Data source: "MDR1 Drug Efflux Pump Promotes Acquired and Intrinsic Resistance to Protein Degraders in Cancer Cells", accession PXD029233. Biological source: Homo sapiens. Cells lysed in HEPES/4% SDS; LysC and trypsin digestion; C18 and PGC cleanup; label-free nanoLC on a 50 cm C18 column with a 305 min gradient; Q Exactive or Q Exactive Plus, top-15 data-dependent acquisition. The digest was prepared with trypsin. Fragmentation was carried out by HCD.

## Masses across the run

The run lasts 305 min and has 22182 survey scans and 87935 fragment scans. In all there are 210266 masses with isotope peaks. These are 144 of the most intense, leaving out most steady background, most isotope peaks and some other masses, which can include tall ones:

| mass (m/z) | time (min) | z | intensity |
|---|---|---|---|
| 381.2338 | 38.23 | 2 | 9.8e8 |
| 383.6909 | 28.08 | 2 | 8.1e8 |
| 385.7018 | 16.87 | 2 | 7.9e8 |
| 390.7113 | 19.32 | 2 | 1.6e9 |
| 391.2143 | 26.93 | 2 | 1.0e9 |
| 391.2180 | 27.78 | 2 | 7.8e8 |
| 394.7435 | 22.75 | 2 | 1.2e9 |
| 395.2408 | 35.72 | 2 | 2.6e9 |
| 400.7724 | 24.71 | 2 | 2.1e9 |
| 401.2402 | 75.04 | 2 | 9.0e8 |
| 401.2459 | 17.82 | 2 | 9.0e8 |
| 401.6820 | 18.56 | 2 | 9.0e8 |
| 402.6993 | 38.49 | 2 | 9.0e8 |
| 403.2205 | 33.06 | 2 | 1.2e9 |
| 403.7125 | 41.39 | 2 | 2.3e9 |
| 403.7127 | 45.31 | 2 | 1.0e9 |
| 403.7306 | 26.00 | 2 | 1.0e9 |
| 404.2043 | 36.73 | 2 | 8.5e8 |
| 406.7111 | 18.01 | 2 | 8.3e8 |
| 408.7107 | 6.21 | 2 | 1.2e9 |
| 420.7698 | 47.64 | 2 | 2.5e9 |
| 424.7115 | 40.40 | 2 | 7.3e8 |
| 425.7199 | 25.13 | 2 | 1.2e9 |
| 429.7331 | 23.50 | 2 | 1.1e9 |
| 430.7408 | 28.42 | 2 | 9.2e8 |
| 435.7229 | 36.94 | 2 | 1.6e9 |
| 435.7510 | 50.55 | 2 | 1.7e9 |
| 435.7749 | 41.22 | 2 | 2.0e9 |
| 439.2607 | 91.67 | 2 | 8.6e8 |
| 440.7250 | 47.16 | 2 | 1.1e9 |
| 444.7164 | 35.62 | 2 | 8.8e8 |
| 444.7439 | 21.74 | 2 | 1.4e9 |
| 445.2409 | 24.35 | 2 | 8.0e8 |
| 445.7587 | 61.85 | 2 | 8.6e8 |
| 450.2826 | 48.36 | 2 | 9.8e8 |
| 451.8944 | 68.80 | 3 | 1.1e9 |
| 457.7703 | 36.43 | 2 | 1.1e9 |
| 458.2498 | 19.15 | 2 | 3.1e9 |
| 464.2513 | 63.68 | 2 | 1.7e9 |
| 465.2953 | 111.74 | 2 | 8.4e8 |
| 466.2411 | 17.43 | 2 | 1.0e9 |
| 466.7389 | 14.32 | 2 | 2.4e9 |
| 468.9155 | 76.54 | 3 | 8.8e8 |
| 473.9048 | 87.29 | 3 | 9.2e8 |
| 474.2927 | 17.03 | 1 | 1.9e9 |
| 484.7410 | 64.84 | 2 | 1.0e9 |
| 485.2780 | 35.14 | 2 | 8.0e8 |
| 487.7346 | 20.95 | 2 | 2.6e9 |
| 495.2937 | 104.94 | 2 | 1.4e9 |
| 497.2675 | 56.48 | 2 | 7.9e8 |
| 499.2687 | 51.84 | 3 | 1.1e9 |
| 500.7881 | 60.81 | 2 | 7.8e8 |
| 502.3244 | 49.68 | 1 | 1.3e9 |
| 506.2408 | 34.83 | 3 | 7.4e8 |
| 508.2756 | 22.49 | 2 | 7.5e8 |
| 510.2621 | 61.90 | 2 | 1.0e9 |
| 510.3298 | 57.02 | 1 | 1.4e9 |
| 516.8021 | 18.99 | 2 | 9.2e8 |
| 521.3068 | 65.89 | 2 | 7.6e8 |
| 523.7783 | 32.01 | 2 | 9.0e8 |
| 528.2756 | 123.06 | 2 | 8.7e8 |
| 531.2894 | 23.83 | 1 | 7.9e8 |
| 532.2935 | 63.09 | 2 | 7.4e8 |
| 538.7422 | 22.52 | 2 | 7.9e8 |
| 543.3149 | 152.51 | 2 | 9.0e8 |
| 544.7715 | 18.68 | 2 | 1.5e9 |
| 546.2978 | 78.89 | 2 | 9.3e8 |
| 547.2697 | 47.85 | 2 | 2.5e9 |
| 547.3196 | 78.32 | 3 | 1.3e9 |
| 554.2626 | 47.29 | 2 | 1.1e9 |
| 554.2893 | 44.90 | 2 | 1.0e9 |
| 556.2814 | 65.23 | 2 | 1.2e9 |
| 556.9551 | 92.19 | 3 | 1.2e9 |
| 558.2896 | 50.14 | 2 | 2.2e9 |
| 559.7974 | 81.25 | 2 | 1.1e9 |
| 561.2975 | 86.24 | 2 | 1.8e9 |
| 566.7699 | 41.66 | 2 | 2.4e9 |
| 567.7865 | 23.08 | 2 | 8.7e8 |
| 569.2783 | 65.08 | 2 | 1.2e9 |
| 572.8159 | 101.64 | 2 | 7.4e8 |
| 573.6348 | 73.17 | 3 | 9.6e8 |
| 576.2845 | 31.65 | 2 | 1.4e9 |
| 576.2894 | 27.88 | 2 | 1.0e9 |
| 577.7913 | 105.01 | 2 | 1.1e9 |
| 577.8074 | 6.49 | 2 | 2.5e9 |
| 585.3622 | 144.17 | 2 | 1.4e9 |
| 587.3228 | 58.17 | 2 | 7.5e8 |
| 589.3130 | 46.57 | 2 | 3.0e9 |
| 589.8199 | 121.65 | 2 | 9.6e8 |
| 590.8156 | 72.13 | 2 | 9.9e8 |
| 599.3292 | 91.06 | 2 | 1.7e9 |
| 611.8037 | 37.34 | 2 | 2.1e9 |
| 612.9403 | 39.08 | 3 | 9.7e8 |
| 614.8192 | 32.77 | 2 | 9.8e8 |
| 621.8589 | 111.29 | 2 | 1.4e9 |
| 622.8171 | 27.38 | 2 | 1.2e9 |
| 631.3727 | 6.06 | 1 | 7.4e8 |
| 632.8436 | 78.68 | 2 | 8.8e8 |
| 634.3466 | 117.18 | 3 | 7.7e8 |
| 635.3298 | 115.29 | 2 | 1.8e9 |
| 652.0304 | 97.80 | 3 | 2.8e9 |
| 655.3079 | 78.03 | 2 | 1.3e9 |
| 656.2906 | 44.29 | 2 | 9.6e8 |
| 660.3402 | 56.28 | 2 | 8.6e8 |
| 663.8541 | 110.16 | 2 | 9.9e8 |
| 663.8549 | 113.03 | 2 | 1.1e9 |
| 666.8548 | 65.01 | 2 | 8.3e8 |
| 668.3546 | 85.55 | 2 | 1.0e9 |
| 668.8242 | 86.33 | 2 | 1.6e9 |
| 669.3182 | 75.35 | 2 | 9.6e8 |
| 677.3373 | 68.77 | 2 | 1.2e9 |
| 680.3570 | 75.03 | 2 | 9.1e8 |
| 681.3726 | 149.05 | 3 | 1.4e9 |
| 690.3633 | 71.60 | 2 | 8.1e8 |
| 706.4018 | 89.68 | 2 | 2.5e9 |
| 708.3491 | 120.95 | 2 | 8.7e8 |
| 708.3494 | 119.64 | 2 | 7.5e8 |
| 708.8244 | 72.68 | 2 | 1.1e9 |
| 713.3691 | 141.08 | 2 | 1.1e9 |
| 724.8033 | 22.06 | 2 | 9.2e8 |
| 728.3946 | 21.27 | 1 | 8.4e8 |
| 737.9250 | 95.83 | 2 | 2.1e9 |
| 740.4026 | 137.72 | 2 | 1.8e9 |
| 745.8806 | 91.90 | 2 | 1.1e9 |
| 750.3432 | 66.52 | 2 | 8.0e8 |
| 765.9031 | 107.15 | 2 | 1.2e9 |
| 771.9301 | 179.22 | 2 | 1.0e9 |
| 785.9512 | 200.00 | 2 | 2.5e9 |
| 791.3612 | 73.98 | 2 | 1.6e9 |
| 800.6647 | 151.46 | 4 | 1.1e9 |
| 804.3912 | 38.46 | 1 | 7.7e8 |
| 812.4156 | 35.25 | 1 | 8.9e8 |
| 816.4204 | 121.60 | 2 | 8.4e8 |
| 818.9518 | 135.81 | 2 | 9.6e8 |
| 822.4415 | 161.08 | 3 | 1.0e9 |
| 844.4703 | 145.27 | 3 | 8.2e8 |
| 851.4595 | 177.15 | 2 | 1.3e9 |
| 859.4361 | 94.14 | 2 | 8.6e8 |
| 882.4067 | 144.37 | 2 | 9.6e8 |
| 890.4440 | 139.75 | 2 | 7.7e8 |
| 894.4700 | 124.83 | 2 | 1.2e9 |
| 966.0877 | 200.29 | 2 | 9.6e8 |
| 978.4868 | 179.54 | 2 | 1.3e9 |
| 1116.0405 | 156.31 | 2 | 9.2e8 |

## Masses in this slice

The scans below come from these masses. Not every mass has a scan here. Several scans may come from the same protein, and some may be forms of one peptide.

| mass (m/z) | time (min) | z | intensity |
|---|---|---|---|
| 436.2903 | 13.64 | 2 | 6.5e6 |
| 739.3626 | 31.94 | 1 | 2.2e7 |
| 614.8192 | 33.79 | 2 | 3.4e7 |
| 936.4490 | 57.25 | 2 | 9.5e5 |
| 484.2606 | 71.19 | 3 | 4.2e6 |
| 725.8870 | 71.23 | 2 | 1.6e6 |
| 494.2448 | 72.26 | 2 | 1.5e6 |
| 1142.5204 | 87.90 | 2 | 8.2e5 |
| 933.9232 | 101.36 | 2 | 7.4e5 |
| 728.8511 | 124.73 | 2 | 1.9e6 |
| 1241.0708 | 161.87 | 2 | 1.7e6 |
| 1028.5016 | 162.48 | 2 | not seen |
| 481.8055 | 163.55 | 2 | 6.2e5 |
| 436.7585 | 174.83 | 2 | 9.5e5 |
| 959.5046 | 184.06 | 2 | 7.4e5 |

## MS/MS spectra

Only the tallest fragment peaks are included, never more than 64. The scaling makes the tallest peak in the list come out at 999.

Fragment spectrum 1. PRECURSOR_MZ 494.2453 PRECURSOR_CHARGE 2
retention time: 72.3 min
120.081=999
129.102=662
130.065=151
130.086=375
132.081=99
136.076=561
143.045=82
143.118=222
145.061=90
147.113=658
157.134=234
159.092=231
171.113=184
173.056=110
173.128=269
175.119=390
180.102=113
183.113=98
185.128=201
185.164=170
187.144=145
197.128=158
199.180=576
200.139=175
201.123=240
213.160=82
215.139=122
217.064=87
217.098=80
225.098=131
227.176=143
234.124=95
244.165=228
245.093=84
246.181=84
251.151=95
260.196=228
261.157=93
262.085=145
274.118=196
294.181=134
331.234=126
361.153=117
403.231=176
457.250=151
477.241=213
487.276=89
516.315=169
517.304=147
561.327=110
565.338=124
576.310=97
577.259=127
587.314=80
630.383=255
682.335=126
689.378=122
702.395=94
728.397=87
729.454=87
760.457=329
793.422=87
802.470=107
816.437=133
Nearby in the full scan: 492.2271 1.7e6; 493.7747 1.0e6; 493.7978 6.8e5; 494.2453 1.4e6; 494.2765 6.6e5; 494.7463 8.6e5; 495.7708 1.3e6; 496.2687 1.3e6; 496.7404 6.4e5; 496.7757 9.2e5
Best match: DGSYTGFIK, confident, 99%
Source protein: Ras association domain-containing protein 1 (RASSF1, Q9NS23)
Peak identities:
120.081=999 (imm F)
129.102=662 (y1-H2O)
130.065=151 (unassigned)
130.086=375 (y1-NH3)
132.081=99 (unassigned)
136.076=561 (imm Y)
143.045=82 (unassigned)
143.118=222 (unassigned)
145.061=90 (a2)
147.113=658 (y1)
157.134=234 (unassigned)
159.092=231 (unassigned)
171.113=184 (unassigned)
173.056=110 (b2)
173.128=269 (unassigned)
175.119=390 (unassigned)
180.102=113 (unassigned)
183.113=98 (unassigned)
185.128=201 (unassigned)
185.164=170 (unassigned)
187.144=145 (unassigned)
197.128=158 (unassigned)
199.180=576 (unassigned)
200.139=175 (unassigned)
201.123=240 (unassigned)
213.160=82 (unassigned)
215.139=122 (unassigned)
217.064=87 (unassigned)
217.098=80 (unassigned)
225.098=131 (unassigned)
227.176=143 (unassigned)
234.124=95 (unassigned)
244.165=228 (unassigned)
245.093=84 (unassigned)
246.181=84 (unassigned)
251.151=95 (unassigned)
260.196=228 (y2)
261.157=93 (unassigned)
262.085=145 (unassigned)
274.118=196 (unassigned)
294.181=134 (unassigned)
331.234=126 (unassigned)
361.153=117 (unassigned)
403.231=176 (unassigned)
457.250=151 (unassigned)
477.241=213 (unassigned)
487.276=89 (unassigned)
516.315=169 (unassigned)
517.304=147 (unassigned)
561.327=110 (unassigned)
565.338=124 (y5)
576.310=97 (unassigned)
577.259=127 (unassigned)
587.314=80 (unassigned)
630.383=255 (unassigned)
682.335=126 (unassigned)
689.378=122 (unassigned)
702.395=94 (unassigned)
728.397=87 (y6)
729.454=87 (unassigned)
760.457=329 (unassigned)
793.422=87 (unassigned)
802.470=107 (unassigned)
816.437=133 (unassigned)

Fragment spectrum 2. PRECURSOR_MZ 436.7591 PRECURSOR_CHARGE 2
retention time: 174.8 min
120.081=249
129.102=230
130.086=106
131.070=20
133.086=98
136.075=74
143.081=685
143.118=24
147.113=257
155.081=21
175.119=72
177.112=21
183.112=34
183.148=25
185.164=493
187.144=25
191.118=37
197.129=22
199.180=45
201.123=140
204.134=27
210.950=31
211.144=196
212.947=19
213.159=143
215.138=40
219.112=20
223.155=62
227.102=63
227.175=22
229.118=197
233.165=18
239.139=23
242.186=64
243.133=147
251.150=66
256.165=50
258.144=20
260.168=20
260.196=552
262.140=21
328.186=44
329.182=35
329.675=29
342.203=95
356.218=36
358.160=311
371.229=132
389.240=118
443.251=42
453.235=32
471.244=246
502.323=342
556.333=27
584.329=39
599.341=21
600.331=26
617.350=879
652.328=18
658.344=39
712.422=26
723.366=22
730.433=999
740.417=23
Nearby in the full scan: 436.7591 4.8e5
Best match: (+43.01)-VLDLELK, leaning, 80% / something unlisted, doubtful, 20%
Source protein: Annexin A1 (ANXA1, P04083), if the peptide is right
Peak identities:
120.081=249 (unassigned)
129.102=230 (y1-H2O)
130.086=106 (y1-NH3)
131.070=20 (unassigned)
133.086=98 (unassigned)
136.075=74 (unassigned)
143.081=685 (b1)
143.118=24 (unassigned)
147.113=257 (y1)
155.081=21 (unassigned)
175.119=72 (unassigned)
177.112=21 (unassigned)
183.112=34 (unassigned)
183.148=25 (unassigned)
185.164=493 (unassigned)
187.144=25 (unassigned)
191.118=37 (unassigned)
197.129=22 (unassigned)
199.180=45 (unassigned)
201.123=140 (internal-LD-CO)
204.134=27 (unassigned)
210.950=31 (unassigned)
211.144=196 (unassigned)
212.947=19 (unassigned)
213.159=143 (unassigned)
215.138=40 (internal-LE-CO)
219.112=20 (unassigned)
223.155=62 (unassigned)
227.102=63 (unassigned)
227.175=22 (unassigned)
229.118=197 (internal-LD)
233.165=18 (unassigned)
239.139=23 (unassigned)
242.186=64 (y2-H2O)
243.133=147 (internal-LE)
251.150=66 (unassigned)
256.165=50 (b2)
258.144=20 (unassigned)
260.168=20 (unassigned)
260.196=552 (y2)
262.140=21 (unassigned)
328.186=44 (unassigned)
329.182=35 (unassigned)
329.675=29 (unassigned)
342.203=95 (internal-LDL)
356.218=36 (internal-LEL)
358.160=311 (internal-DLE)
371.229=132 (y3-H2O)
389.240=118 (y3)
443.251=42 (unassigned)
453.235=32 (unassigned)
471.244=246 (internal-LDLE)
502.323=342 (y4)
556.333=27 (unassigned)
584.329=39 (unassigned)
599.341=21 (y5-H2O)
600.331=26 (unassigned)
617.350=879 (y5)
652.328=18 (unassigned)
658.344=39 (unassigned)
712.422=26 (y6-H2O)
723.366=22 (unassigned)
730.433=999 (y6)
740.417=23 (unassigned)

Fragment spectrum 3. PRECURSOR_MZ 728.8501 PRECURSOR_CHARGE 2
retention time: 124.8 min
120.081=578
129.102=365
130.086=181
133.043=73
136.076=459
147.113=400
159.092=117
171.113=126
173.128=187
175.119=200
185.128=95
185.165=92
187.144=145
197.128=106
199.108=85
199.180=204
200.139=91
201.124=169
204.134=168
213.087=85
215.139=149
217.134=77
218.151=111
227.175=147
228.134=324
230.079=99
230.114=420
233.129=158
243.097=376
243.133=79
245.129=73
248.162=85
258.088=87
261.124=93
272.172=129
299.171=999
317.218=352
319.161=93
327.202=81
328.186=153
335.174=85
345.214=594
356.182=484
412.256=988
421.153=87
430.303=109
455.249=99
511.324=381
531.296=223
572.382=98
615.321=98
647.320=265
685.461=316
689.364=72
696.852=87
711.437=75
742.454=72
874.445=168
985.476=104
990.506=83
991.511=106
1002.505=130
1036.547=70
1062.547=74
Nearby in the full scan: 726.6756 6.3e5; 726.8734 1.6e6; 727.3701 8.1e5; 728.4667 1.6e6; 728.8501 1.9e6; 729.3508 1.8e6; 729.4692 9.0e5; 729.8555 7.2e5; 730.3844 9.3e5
Best match: YPC(+57.02)FM(+15.99)GINIPTK, confident, 99%
Source protein: Amidophosphoribosyltransferase (PPAT, Q06203)
Peak identities:
120.081=578 (imm F)
129.102=365 (y1-H2O)
130.086=181 (y1-NH3)
133.043=73 (imm C(cam))
136.076=459 (imm Y)
147.113=400 (y1)
159.092=117 (unassigned)
171.113=126 (unassigned)
173.128=187 (unassigned)
175.119=200 (unassigned)
185.128=95 (unassigned)
185.165=92 (unassigned)
187.144=145 (unassigned)
197.128=106 (unassigned)
199.108=85 (unassigned)
199.180=204 (unassigned)
200.139=91 (unassigned)
201.124=169 (unassigned)
204.134=168 (unassigned)
213.087=85 (unassigned)
215.139=149 (unassigned)
217.134=77 (unassigned)
218.151=111 (unassigned)
227.175=147 (unassigned)
228.134=324 (unassigned)
230.079=99 (unassigned)
230.114=420 (unassigned)
233.129=158 (a2)
243.097=376 (unassigned)
243.133=79 (unassigned)
245.129=73 (unassigned)
248.162=85 (y2)
258.088=87 (unassigned)
261.124=93 (b2)
272.172=129 (unassigned)
299.171=999 (unassigned)
317.218=352 (unassigned)
319.161=93 (unassigned)
327.202=81 (y3-H2O)
328.186=153 (y3-NH3)
335.174=85 (unassigned)
345.214=594 (y3)
356.182=484 (unassigned)
412.256=988 (unassigned)
421.153=87 (b3)
430.303=109 (unassigned)
455.249=99 (unassigned)
511.324=381 (unassigned)
531.296=223 (unassigned)
572.382=98 (unassigned)
615.321=98 (y11-CH4SO++)
647.320=265 (y11++)
685.461=316 (unassigned)
689.364=72 (unassigned)
696.852=87 (parent-CH4SO++)
711.437=75 (unassigned)
742.454=72 (y7)
874.445=168 (unassigned)
985.476=104 (unassigned)
990.506=83 (unassigned)
991.511=106 (unassigned)
1002.505=130 (unassigned)
1036.547=70 (y9)
1062.547=74 (unassigned)

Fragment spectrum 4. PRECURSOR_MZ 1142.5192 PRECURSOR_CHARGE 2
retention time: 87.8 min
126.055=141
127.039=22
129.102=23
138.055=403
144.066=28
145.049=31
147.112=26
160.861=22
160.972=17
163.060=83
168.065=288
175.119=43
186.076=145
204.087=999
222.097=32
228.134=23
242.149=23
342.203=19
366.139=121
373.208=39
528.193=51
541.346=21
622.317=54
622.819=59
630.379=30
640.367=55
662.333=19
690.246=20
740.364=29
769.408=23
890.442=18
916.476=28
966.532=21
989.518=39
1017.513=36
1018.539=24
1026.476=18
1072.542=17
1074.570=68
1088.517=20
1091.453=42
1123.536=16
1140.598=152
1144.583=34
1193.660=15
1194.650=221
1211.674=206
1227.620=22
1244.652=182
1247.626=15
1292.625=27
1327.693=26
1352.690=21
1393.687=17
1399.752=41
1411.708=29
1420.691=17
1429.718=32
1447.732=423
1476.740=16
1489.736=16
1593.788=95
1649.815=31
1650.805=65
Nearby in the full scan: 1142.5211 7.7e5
Best match: N(+1038.38)LTFEGPLPEK via the M+1 peak, fairly confident, 90%
Source protein: Sialate O-acetylesterase (SIAE, Q9HAT2)
Peak identities:
126.055=141 (unassigned)
127.039=22 (unassigned)
129.102=23 (y1-H2O)
138.055=403 (HexNAc fragment oxonium)
144.066=28 (HexNAc fragment oxonium)
145.049=31 (unassigned)
147.112=26 (y1)
160.861=22 (unassigned)
160.972=17 (unassigned)
163.060=83 (unassigned)
168.065=288 (HexNAc-2H2O oxonium)
175.119=43 (unassigned)
186.076=145 (HexNAc-H2O oxonium)
204.087=999 (HexNAc oxonium)
222.097=32 (unassigned)
228.134=23 (b2)
242.149=23 (unassigned)
342.203=19 (unassigned)
366.139=121 (HexHexNAc oxonium)
373.208=39 (y3)
528.193=51 (Hex2HexNAc oxonium)
541.346=21 (unassigned)
622.317=54 (unassigned)
622.819=59 (unassigned)
630.379=30 (unassigned)
640.367=55 (y6)
662.333=19 (unassigned)
690.246=20 (unassigned)
740.364=29 (unassigned)
769.408=23 (y7)
890.442=18 (unassigned)
916.476=28 (y8)
966.532=21 (unassigned)
989.518=39 (unassigned)
1017.513=36 (unassigned)
1018.539=24 (unassigned)
1026.476=18 (unassigned)
1072.542=17 (unassigned)
1074.570=68 (unassigned)
1088.517=20 (unassigned)
1091.453=42 (unassigned)
1123.536=16 (unassigned)
1140.598=152 (unassigned)
1144.583=34 (unassigned)
1193.660=15 (unassigned)
1194.650=221 (unassigned)
1211.674=206 (unassigned)
1227.620=22 (unassigned)
1244.652=182 (Y0)
1247.626=15 (unassigned)
1292.625=27 (unassigned)
1327.693=26 (unassigned)
1352.690=21 (unassigned)
1393.687=17 (unassigned)
1399.752=41 (unassigned)
1411.708=29 (unassigned)
1420.691=17 (unassigned)
1429.718=32 (unassigned)
1447.732=423 (Y1)
1476.740=16 (unassigned)
1489.736=16 (unassigned)
1593.788=95 (Y1+Fuc)
1649.815=31 (unassigned)
1650.805=65 (Y2)

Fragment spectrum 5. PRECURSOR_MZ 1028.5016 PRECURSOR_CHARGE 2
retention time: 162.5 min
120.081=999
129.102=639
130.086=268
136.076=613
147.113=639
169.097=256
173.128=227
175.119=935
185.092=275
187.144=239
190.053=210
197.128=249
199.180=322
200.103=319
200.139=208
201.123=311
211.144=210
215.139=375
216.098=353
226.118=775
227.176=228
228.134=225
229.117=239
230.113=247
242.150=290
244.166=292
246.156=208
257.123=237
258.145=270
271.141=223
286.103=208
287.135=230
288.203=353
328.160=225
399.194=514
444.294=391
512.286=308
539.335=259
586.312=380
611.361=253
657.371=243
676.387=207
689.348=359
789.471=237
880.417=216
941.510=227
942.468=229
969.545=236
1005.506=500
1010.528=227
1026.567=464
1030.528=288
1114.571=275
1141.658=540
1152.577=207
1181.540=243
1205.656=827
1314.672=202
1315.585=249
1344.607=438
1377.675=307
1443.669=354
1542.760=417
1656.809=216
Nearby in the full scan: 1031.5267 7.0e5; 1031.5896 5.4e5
Best match: ATNIEVLSN(+0.98)TFQFTNEAR, doubtful, 15% / ATNIEVLSNTFQFTN(+0.98)EAR, doubtful, 10% / something unlisted, leaning, 75%
Source protein: Cold shock domain-containing protein E1 (CSDE1, O75534), if the peptide is right
Peak identities (top candidate):
120.081=999 (imm F)
129.102=639 (unassigned)
130.086=268 (unassigned)
136.076=613 (unassigned)
147.113=639 (unassigned)
169.097=256 (unassigned)
173.128=227 (unassigned)
175.119=935 (y1)
185.092=275 (unassigned)
187.144=239 (unassigned)
190.053=210 (unassigned)
197.128=249 (unassigned)
199.180=322 (unassigned)
200.103=319 (unassigned)
200.139=208 (unassigned)
201.123=311 (unassigned)
211.144=210 (unassigned)
215.139=375 (unassigned)
216.098=353 (unassigned)
226.118=775 (unassigned)
227.176=228 (unassigned)
228.134=225 (unassigned)
229.117=239 (unassigned)
230.113=247 (unassigned)
242.150=290 (unassigned)
244.166=292 (unassigned)
246.156=208 (y2)
257.123=237 (unassigned)
258.145=270 (unassigned)
271.141=223 (unassigned)
286.103=208 (unassigned)
287.135=230 (b3)
288.203=353 (unassigned)
328.160=225 (unassigned)
399.194=514 (unassigned)
444.294=391 (unassigned)
512.286=308 (unassigned)
539.335=259 (unassigned)
586.312=380 (unassigned)
611.361=253 (unassigned)
657.371=243 (unassigned)
676.387=207 (unassigned)
689.348=359 (unassigned)
789.471=237 (unassigned)
880.417=216 (unassigned)
941.510=227 (unassigned)
942.468=229 (y16++)
969.545=236 (unassigned)
1005.506=500 (unassigned)
1010.528=227 (unassigned)
1026.567=464 (unassigned)
1030.528=288 (unassigned)
1114.571=275 (unassigned)
1141.658=540 (unassigned)
1152.577=207 (unassigned)
1181.540=243 (unassigned)
1205.656=827 (unassigned)
1314.672=202 (unassigned)
1315.585=249 (y11)
1344.607=438 (unassigned)
1377.675=307 (unassigned)
1443.669=354 (unassigned)
1542.760=417 (unassigned)
1656.809=216 (y14)

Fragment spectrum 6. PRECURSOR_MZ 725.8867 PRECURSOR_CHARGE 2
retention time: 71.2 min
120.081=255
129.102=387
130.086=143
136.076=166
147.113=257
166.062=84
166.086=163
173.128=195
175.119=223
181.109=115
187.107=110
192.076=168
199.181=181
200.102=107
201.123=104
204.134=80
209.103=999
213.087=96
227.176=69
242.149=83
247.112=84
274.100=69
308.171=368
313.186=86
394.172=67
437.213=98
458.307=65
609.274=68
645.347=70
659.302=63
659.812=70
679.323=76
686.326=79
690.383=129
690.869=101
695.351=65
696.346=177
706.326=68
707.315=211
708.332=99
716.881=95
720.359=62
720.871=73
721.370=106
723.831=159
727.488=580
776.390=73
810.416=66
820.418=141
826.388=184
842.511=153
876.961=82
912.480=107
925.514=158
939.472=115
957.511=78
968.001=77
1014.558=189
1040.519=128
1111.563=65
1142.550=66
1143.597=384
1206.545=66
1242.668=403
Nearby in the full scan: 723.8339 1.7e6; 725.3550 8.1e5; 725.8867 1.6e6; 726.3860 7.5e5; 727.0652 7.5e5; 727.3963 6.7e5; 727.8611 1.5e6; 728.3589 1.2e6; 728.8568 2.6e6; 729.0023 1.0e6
Best match: AHVEGDGVVEGIIR, fairly confident, 90%
Source protein: Structural maintenance of chromosomes flexible hinge domain-containing protein 1 (SMCHD1, A6NHR9)
Peak identities:
120.081=255 (unassigned)
129.102=387 (unassigned)
130.086=143 (unassigned)
136.076=166 (unassigned)
147.113=257 (unassigned)
166.062=84 (unassigned)
166.086=163 (unassigned)
173.128=195 (unassigned)
175.119=223 (y1)
181.109=115 (a2)
187.107=110 (unassigned)
192.076=168 (unassigned)
199.181=181 (unassigned)
200.102=107 (unassigned)
201.123=104 (unassigned)
204.134=80 (unassigned)
209.103=999 (b2)
213.087=96 (unassigned)
227.176=69 (unassigned)
242.149=83 (unassigned)
247.112=84 (unassigned)
274.100=69 (unassigned)
308.171=368 (b3)
313.186=86 (unassigned)
394.172=67 (unassigned)
437.213=98 (b4)
458.307=65 (y4)
609.274=68 (unassigned)
645.347=70 (unassigned)
659.302=63 (unassigned)
659.812=70 (unassigned)
679.323=76 (unassigned)
686.326=79 (unassigned)
690.383=129 (unassigned)
690.869=101 (unassigned)
695.351=65 (unassigned)
696.346=177 (unassigned)
706.326=68 (unassigned)
707.315=211 (unassigned)
708.332=99 (unassigned)
716.881=95 (parent-H2O++)
720.359=62 (unassigned)
720.871=73 (unassigned)
721.370=106 (unassigned)
723.831=159 (unassigned)
727.488=580 (unassigned)
776.390=73 (unassigned)
810.416=66 (unassigned)
820.418=141 (unassigned)
826.388=184 (unassigned)
842.511=153 (y8)
876.961=82 (unassigned)
912.480=107 (unassigned)
925.514=158 (unassigned)
939.472=115 (unassigned)
957.511=78 (unassigned)
968.001=77 (unassigned)
1014.558=189 (y10)
1040.519=128 (unassigned)
1111.563=65 (unassigned)
1142.550=66 (unassigned)
1143.597=384 (y11)
1206.545=66 (unassigned)
1242.668=403 (y12)

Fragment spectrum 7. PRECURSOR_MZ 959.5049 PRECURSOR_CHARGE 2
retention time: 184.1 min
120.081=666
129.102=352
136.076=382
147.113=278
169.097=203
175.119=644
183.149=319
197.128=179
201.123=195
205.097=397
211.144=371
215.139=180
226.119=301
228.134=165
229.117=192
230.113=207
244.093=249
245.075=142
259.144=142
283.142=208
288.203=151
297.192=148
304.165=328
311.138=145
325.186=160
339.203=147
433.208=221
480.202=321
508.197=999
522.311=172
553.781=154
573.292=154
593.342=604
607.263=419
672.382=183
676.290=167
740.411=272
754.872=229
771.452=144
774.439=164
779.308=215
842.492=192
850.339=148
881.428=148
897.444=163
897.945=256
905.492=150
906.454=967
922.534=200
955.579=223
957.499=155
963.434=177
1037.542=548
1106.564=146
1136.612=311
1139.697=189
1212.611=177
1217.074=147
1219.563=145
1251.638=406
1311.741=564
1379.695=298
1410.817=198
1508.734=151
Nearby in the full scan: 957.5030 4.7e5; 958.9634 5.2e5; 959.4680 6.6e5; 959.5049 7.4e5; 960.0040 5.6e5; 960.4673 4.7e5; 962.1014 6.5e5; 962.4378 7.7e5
Best match: C(+39.99)GGLHVGDAILAVNGVNLR, leaning, 70% / something unlisted, doubtful, 30%
Source protein: Golgi-associated PDZ and coiled-coil motif-containing protein (GOPC, Q9HD26), if the peptide is right
Peak identities:
120.081=666 (unassigned)
129.102=352 (unassigned)
136.076=382 (unassigned)
147.113=278 (unassigned)
169.097=203 (unassigned)
175.119=644 (y1)
183.149=319 (unassigned)
197.128=179 (unassigned)
201.123=195 (unassigned)
205.097=397 (unassigned)
211.144=371 (unassigned)
215.139=180 (unassigned)
226.119=301 (unassigned)
228.134=165 (internal-GGL)
229.117=192 (unassigned)
230.113=207 (unassigned)
244.093=249 (internal-GDA)
245.075=142 (unassigned)
259.144=142 (unassigned)
283.142=208 (unassigned)
288.203=151 (y2)
297.192=148 (unassigned)
304.165=328 (unassigned)
311.138=145 (unassigned)
325.186=160 (unassigned)
339.203=147 (unassigned)
433.208=221 (unassigned)
480.202=321 (a5)
508.197=999 (b5)
522.311=172 (unassigned)
553.781=154 (unassigned)
573.292=154 (unassigned)
593.342=604 (unassigned)
607.263=419 (b6)
672.382=183 (y6)
676.290=167 (unassigned)
740.411=272 (unassigned)
754.872=229 (unassigned)
771.452=144 (y7)
774.439=164 (y15++)
779.308=215 (b8)
842.492=192 (y8)
850.339=148 (b9)
881.428=148 (unassigned)
897.444=163 (unassigned)
897.945=256 (unassigned)
905.492=150 (unassigned)
906.454=967 (unassigned)
922.534=200 (unassigned)
955.579=223 (y9)
957.499=155 (unassigned)
963.434=177 (b10)
1037.542=548 (unassigned)
1106.564=146 (unassigned)
1136.612=311 (unassigned)
1139.697=189 (y11)
1212.611=177 (unassigned)
1217.074=147 (unassigned)
1219.563=145 (unassigned)
1251.638=406 (unassigned)
1311.741=564 (y13)
1379.695=298 (unassigned)
1410.817=198 (y14)
1508.734=151 (unassigned)

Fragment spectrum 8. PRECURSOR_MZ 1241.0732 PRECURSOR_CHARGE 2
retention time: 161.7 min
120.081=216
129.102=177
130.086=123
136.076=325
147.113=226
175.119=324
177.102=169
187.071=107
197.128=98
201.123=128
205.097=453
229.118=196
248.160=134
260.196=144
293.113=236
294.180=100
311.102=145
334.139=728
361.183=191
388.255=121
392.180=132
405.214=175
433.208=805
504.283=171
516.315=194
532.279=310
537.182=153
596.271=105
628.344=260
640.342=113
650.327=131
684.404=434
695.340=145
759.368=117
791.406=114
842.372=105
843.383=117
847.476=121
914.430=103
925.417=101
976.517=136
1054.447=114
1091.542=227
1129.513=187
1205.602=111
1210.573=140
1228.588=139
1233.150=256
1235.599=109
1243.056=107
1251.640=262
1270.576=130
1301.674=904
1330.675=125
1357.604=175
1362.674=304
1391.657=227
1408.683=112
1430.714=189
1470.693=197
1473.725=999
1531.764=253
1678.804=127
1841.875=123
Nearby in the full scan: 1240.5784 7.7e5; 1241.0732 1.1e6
Best match: EIQDDM(+15.99)QTLYVNTAADSFEFK, fairly confident, 90%
Source protein: Structural maintenance of chromosomes flexible hinge domain-containing protein 1 (SMCHD1, A6NHR9)
Peak identities:
120.081=216 (imm F)
129.102=177 (y1-H2O)
130.086=123 (y1-NH3)
136.076=325 (imm Y)
147.113=226 (y1)
175.119=324 (unassigned)
177.102=169 (unassigned)
187.071=107 (unassigned)
197.128=98 (unassigned)
201.123=128 (unassigned)
205.097=453 (unassigned)
229.118=196 (unassigned)
248.160=134 (unassigned)
260.196=144 (unassigned)
293.113=236 (unassigned)
294.180=100 (y2)
311.102=145 (unassigned)
334.139=728 (unassigned)
361.183=191 (unassigned)
388.255=121 (unassigned)
392.180=132 (unassigned)
405.214=175 (y3-H2O)
433.208=805 (unassigned)
504.283=171 (unassigned)
516.315=194 (unassigned)
532.279=310 (unassigned)
537.182=153 (unassigned)
596.271=105 (unassigned)
628.344=260 (unassigned)
640.342=113 (unassigned)
650.327=131 (unassigned)
684.404=434 (unassigned)
695.340=145 (unassigned)
759.368=117 (unassigned)
791.406=114 (unassigned)
842.372=105 (unassigned)
843.383=117 (y7)
847.476=121 (unassigned)
914.430=103 (y8)
925.417=101 (unassigned)
976.517=136 (unassigned)
1054.447=114 (unassigned)
1091.542=227 (unassigned)
1129.513=187 (y10)
1205.602=111 (unassigned)
1210.573=140 (y11-H2O)
1228.588=139 (y11)
1233.150=256 (unassigned)
1235.599=109 (unassigned)
1243.056=107 (unassigned)
1251.640=262 (unassigned)
1270.576=130 (unassigned)
1301.674=904 (unassigned)
1330.675=125 (unassigned)
1357.604=175 (unassigned)
1362.674=304 (unassigned)
1391.657=227 (y12)
1408.683=112 (unassigned)
1430.714=189 (unassigned)
1470.693=197 (unassigned)
1473.725=999 (unassigned)
1531.764=253 (unassigned)
1678.804=127 (unassigned)
1841.875=123 (unassigned)

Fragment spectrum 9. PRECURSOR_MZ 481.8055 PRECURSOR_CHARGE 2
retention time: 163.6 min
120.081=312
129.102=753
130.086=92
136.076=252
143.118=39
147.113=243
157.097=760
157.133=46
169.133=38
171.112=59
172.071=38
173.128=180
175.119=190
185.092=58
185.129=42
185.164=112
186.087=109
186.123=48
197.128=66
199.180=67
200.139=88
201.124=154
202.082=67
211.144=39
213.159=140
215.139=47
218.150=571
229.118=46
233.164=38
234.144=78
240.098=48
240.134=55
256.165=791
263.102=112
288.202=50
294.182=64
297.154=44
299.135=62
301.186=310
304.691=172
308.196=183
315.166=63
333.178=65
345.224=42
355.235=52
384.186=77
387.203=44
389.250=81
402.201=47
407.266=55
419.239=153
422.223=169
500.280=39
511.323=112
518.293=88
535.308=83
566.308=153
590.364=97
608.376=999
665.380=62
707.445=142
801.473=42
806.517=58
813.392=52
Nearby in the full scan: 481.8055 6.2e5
Best match: (+43.01)-IVVPPLPGK, fairly confident, 90%
Source protein: Sorting nexin-12 (SNX12, Q9UMY4)
Peak identities:
120.081=312 (unassigned)
129.102=753 (a1)
130.086=92 (y1-NH3)
136.076=252 (unassigned)
143.118=39 (unassigned)
147.113=243 (y1)
157.097=760 (b1)
157.133=46 (unassigned)
169.133=38 (internal-VP-CO)
171.112=59 (unassigned)
172.071=38 (unassigned)
173.128=180 (unassigned)
175.119=190 (unassigned)
185.092=58 (unassigned)
185.129=42 (unassigned)
185.164=112 (unassigned)
186.087=109 (unassigned)
186.123=48 (y2-H2O)
197.128=66 (internal-VP)
199.180=67 (unassigned)
200.139=88 (unassigned)
201.124=154 (unassigned)
202.082=67 (unassigned)
211.144=39 (internal-PL)
213.159=140 (unassigned)
215.139=47 (unassigned)
218.150=571 (unassigned)
229.118=46 (unassigned)
233.164=38 (unassigned)
234.144=78 (unassigned)
240.098=48 (unassigned)
240.134=55 (unassigned)
256.165=791 (b2)
263.102=112 (unassigned)
288.202=50 (unassigned)
294.182=64 (internal-VPP)
297.154=44 (unassigned)
299.135=62 (unassigned)
301.186=310 (y3)
304.691=172 (y6++)
308.196=183 (internal-PPL)
315.166=63 (unassigned)
333.178=65 (unassigned)
345.224=42 (unassigned)
355.235=52 (b3)
384.186=77 (unassigned)
387.203=44 (unassigned)
389.250=81 (unassigned)
402.201=47 (unassigned)
407.266=55 (internal-VPPL)
419.239=153 (unassigned)
422.223=169 (unassigned)
500.280=39 (unassigned)
511.323=112 (y5)
518.293=88 (unassigned)
535.308=83 (unassigned)
566.308=153 (unassigned)
590.364=97 (unassigned)
608.376=999 (y6)
665.380=62 (unassigned)
707.445=142 (y7)
801.473=42 (unassigned)
806.517=58 (y8)
813.392=52 (unassigned)

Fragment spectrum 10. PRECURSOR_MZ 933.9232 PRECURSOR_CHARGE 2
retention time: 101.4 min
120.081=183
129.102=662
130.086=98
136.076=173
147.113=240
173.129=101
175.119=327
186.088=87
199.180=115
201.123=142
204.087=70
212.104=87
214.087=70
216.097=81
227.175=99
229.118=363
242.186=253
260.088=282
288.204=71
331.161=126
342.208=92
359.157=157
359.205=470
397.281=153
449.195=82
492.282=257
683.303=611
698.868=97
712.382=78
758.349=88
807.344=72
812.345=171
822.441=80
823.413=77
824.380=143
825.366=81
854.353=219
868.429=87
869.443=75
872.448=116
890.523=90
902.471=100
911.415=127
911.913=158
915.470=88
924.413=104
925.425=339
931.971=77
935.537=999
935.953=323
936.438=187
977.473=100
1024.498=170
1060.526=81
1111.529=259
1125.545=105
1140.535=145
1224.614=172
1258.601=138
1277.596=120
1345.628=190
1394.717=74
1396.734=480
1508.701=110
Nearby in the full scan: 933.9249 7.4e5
Best match: SGDVYSFSVLEPHGC(+57.02)GR, confident, 99%
Source protein: tRNA (guanine-N(7)-)-methyltransferase non-catalytic subunit WDR4 (WDR4, P57081)
Peak identities:
120.081=183 (imm F)
129.102=662 (unassigned)
130.086=98 (unassigned)
136.076=173 (imm Y)
147.113=240 (unassigned)
173.129=101 (unassigned)
175.119=327 (y1)
186.088=87 (unassigned)
199.180=115 (unassigned)
201.123=142 (unassigned)
204.087=70 (unassigned)
212.104=87 (unassigned)
214.087=70 (unassigned)
216.097=81 (unassigned)
227.175=99 (unassigned)
229.118=363 (unassigned)
242.186=253 (unassigned)
260.088=282 (b3)
288.204=71 (unassigned)
331.161=126 (a4)
342.208=92 (unassigned)
359.157=157 (b4)
359.205=470 (unassigned)
397.281=153 (unassigned)
449.195=82 (y4)
492.282=257 (unassigned)
683.303=611 (y6)
698.868=97 (unassigned)
712.382=78 (unassigned)
758.349=88 (unassigned)
807.344=72 (unassigned)
812.345=171 (y7)
822.441=80 (unassigned)
823.413=77 (unassigned)
824.380=143 (unassigned)
825.366=81 (unassigned)
854.353=219 (unassigned)
868.429=87 (unassigned)
869.443=75 (unassigned)
872.448=116 (unassigned)
890.523=90 (unassigned)
902.471=100 (unassigned)
911.415=127 (unassigned)
911.913=158 (unassigned)
915.470=88 (unassigned)
924.413=104 (b9-H2O)
925.425=339 (y8)
931.971=77 (unassigned)
935.537=999 (unassigned)
935.953=323 (unassigned)
936.438=187 (unassigned)
977.473=100 (unassigned)
1024.498=170 (y9)
1060.526=81 (unassigned)
1111.529=259 (y10)
1125.545=105 (unassigned)
1140.535=145 (unassigned)
1224.614=172 (unassigned)
1258.601=138 (y11)
1277.596=120 (unassigned)
1345.628=190 (y12)
1394.717=74 (unassigned)
1396.734=480 (unassigned)
1508.701=110 (y13)

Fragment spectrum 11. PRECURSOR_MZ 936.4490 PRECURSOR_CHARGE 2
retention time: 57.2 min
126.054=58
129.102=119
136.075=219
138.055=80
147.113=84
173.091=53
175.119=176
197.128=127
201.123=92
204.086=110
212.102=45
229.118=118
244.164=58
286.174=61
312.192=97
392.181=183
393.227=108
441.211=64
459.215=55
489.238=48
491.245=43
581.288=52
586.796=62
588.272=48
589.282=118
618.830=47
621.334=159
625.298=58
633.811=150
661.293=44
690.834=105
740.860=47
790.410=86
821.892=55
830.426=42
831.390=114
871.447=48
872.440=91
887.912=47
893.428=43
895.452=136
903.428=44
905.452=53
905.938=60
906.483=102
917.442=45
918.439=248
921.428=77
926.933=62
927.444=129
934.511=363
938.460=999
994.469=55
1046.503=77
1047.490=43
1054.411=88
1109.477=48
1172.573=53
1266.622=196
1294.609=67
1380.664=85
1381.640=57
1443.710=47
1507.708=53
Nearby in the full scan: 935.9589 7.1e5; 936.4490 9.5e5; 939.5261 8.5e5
Best match: DLYVNPNHQTSLGQER via the M+1 peak, tentative, 50% / DLYVN(+0.98)PNHQTSLGQER, doubtful, 35%
Source protein: Brefeldin A-inhibited guanine nucleotide-exchange protein 2 (ARFGEF2, Q9Y6D5)
Peak identities (top candidate):
126.054=58 (unassigned)
129.102=119 (unassigned)
136.075=219 (imm Y)
138.055=80 (unassigned)
147.113=84 (unassigned)
173.091=53 (unassigned)
175.119=176 (y1)
197.128=127 (unassigned)
201.123=92 (a2)
204.086=110 (unassigned)
212.102=45 (unassigned)
229.118=118 (b2)
244.164=58 (unassigned)
286.174=61 (unassigned)
312.192=97 (unassigned)
392.181=183 (b3)
393.227=108 (unassigned)
441.211=64 (unassigned)
459.215=55 (unassigned)
489.238=48 (y4)
491.245=43 (b4)
581.288=52 (unassigned)
586.796=62 (unassigned)
588.272=48 (b5-NH3)
589.282=118 (unassigned)
618.830=47 (unassigned)
621.334=159 (unassigned)
625.298=58 (y11-NH3++)
633.811=150 (y11++)
661.293=44 (unassigned)
690.834=105 (y12++)
740.860=47 (unassigned)
790.410=86 (y7)
821.892=55 (y14++)
830.426=42 (unassigned)
831.390=114 (unassigned)
871.447=48 (unassigned)
872.440=91 (unassigned)
887.912=47 (unassigned)
893.428=43 (unassigned)
895.452=136 (unassigned)
903.428=44 (unassigned)
905.452=53 (unassigned)
905.938=60 (unassigned)
906.483=102 (unassigned)
917.442=45 (unassigned)
918.439=248 (unassigned)
921.428=77 (unassigned)
926.933=62 (parent-H2O++)
927.444=129 (parent-NH3++)
934.511=363 (unassigned)
938.460=999 (unassigned)
994.469=55 (unassigned)
1046.503=77 (unassigned)
1047.490=43 (unassigned)
1054.411=88 (unassigned)
1109.477=48 (unassigned)
1172.573=53 (unassigned)
1266.622=196 (y11)
1294.609=67 (unassigned)
1380.664=85 (y12)
1381.640=57 (unassigned)
1443.710=47 (unassigned)
1507.708=53 (unassigned)

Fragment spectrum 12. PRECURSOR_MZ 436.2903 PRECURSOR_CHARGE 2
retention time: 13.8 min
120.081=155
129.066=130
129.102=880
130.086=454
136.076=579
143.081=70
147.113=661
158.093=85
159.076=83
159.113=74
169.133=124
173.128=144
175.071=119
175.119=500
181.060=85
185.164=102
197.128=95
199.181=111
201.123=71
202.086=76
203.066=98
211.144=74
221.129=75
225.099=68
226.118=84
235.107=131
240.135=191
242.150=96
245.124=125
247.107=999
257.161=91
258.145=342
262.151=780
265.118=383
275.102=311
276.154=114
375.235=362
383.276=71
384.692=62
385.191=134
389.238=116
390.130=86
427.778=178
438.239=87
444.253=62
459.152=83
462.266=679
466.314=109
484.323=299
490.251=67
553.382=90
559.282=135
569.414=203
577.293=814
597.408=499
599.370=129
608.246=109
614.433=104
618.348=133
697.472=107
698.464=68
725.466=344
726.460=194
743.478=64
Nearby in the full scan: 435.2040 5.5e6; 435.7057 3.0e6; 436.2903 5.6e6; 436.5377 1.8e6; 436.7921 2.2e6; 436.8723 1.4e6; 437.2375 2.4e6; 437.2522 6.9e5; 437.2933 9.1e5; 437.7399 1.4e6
Best match: RILTLQK, confident, 98%
Source protein: Interstitial collagenase (MMP1, P03956)
Peak identities:
120.081=155 (unassigned)
129.066=130 (unassigned)
129.102=880 (y1-H2O)
130.086=454 (y1-NH3)
136.076=579 (unassigned)
143.081=70 (unassigned)
147.113=661 (y1)
158.093=85 (unassigned)
159.076=83 (unassigned)
159.113=74 (unassigned)
169.133=124 (unassigned)
173.128=144 (unassigned)
175.071=119 (unassigned)
175.119=500 (unassigned)
181.060=85 (unassigned)
185.164=102 (unassigned)
197.128=95 (unassigned)
199.181=111 (unassigned)
201.123=71 (unassigned)
202.086=76 (unassigned)
203.066=98 (unassigned)
211.144=74 (unassigned)
221.129=75 (unassigned)
225.099=68 (unassigned)
226.118=84 (unassigned)
235.107=131 (unassigned)
240.135=191 (unassigned)
242.150=96 (unassigned)
245.124=125 (unassigned)
247.107=999 (unassigned)
257.161=91 (y2-H2O)
258.145=342 (y2-NH3)
262.151=780 (unassigned)
265.118=383 (unassigned)
275.102=311 (unassigned)
276.154=114 (unassigned)
375.235=362 (unassigned)
383.276=71 (b3)
384.692=62 (unassigned)
385.191=134 (unassigned)
389.238=116 (unassigned)
390.130=86 (unassigned)
427.778=178 (parent-NH3++)
438.239=87 (unassigned)
444.253=62 (unassigned)
459.152=83 (unassigned)
462.266=679 (unassigned)
466.314=109 (b4-H2O)
484.323=299 (b4)
490.251=67 (unassigned)
553.382=90 (unassigned)
559.282=135 (unassigned)
569.414=203 (a5)
577.293=814 (unassigned)
597.408=499 (b5)
599.370=129 (unassigned)
608.246=109 (unassigned)
614.433=104 (unassigned)
618.348=133 (unassigned)
697.472=107 (a6)
698.464=68 (unassigned)
725.466=344 (b6)
726.460=194 (unassigned)
743.478=64 (unassigned)

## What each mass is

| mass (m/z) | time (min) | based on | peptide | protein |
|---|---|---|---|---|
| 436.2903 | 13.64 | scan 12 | RILTLQK | MMP1 |
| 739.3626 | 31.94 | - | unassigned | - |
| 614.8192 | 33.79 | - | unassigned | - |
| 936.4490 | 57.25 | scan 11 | DLYVNPNHQTSLGQER via the M+1 peak (uncertain) | ARFGEF2 |
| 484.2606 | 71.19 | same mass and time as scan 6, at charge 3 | AHVEGDGVVEGIIR | SMCHD1 |
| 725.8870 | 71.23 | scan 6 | AHVEGDGVVEGIIR | SMCHD1 |
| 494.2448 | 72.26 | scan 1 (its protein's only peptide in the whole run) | DGSYTGFIK | RASSF1 (rests on one peptide) |
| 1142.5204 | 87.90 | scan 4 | N(+1038.38)LTFEGPLPEK via the M+1 peak | SIAE |
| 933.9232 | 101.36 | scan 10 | SGDVYSFSVLEPHGC(+57.02)GR | WDR4 |
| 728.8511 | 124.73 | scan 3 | YPC(+57.02)FM(+15.99)GINIPTK | PPAT |
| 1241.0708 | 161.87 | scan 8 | EIQDDM(+15.99)QTLYVNTAADSFEFK | SMCHD1 |
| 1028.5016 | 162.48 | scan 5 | ATNIEVLSN(+0.98)TFQFTNEAR (only a guess) | CSDE1, if the peptide is right |
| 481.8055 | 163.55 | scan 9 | (+43.01)-IVVPPLPGK | SNX12 |
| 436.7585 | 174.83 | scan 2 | (+43.01)-VLDLELK (uncertain) | ANXA1, if the peptide is right |
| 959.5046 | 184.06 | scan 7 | C(+39.99)GGLHVGDAILAVNGVNLR (uncertain) | GOPC, if the peptide is right |

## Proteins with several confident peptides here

- Scans 6 and 8: 2 peptides of Structural maintenance of chromosomes flexible hinge domain-containing protein 1 (SMCHD1, A6NHR9). These scans cover residues 394-428 of its 2005 residues.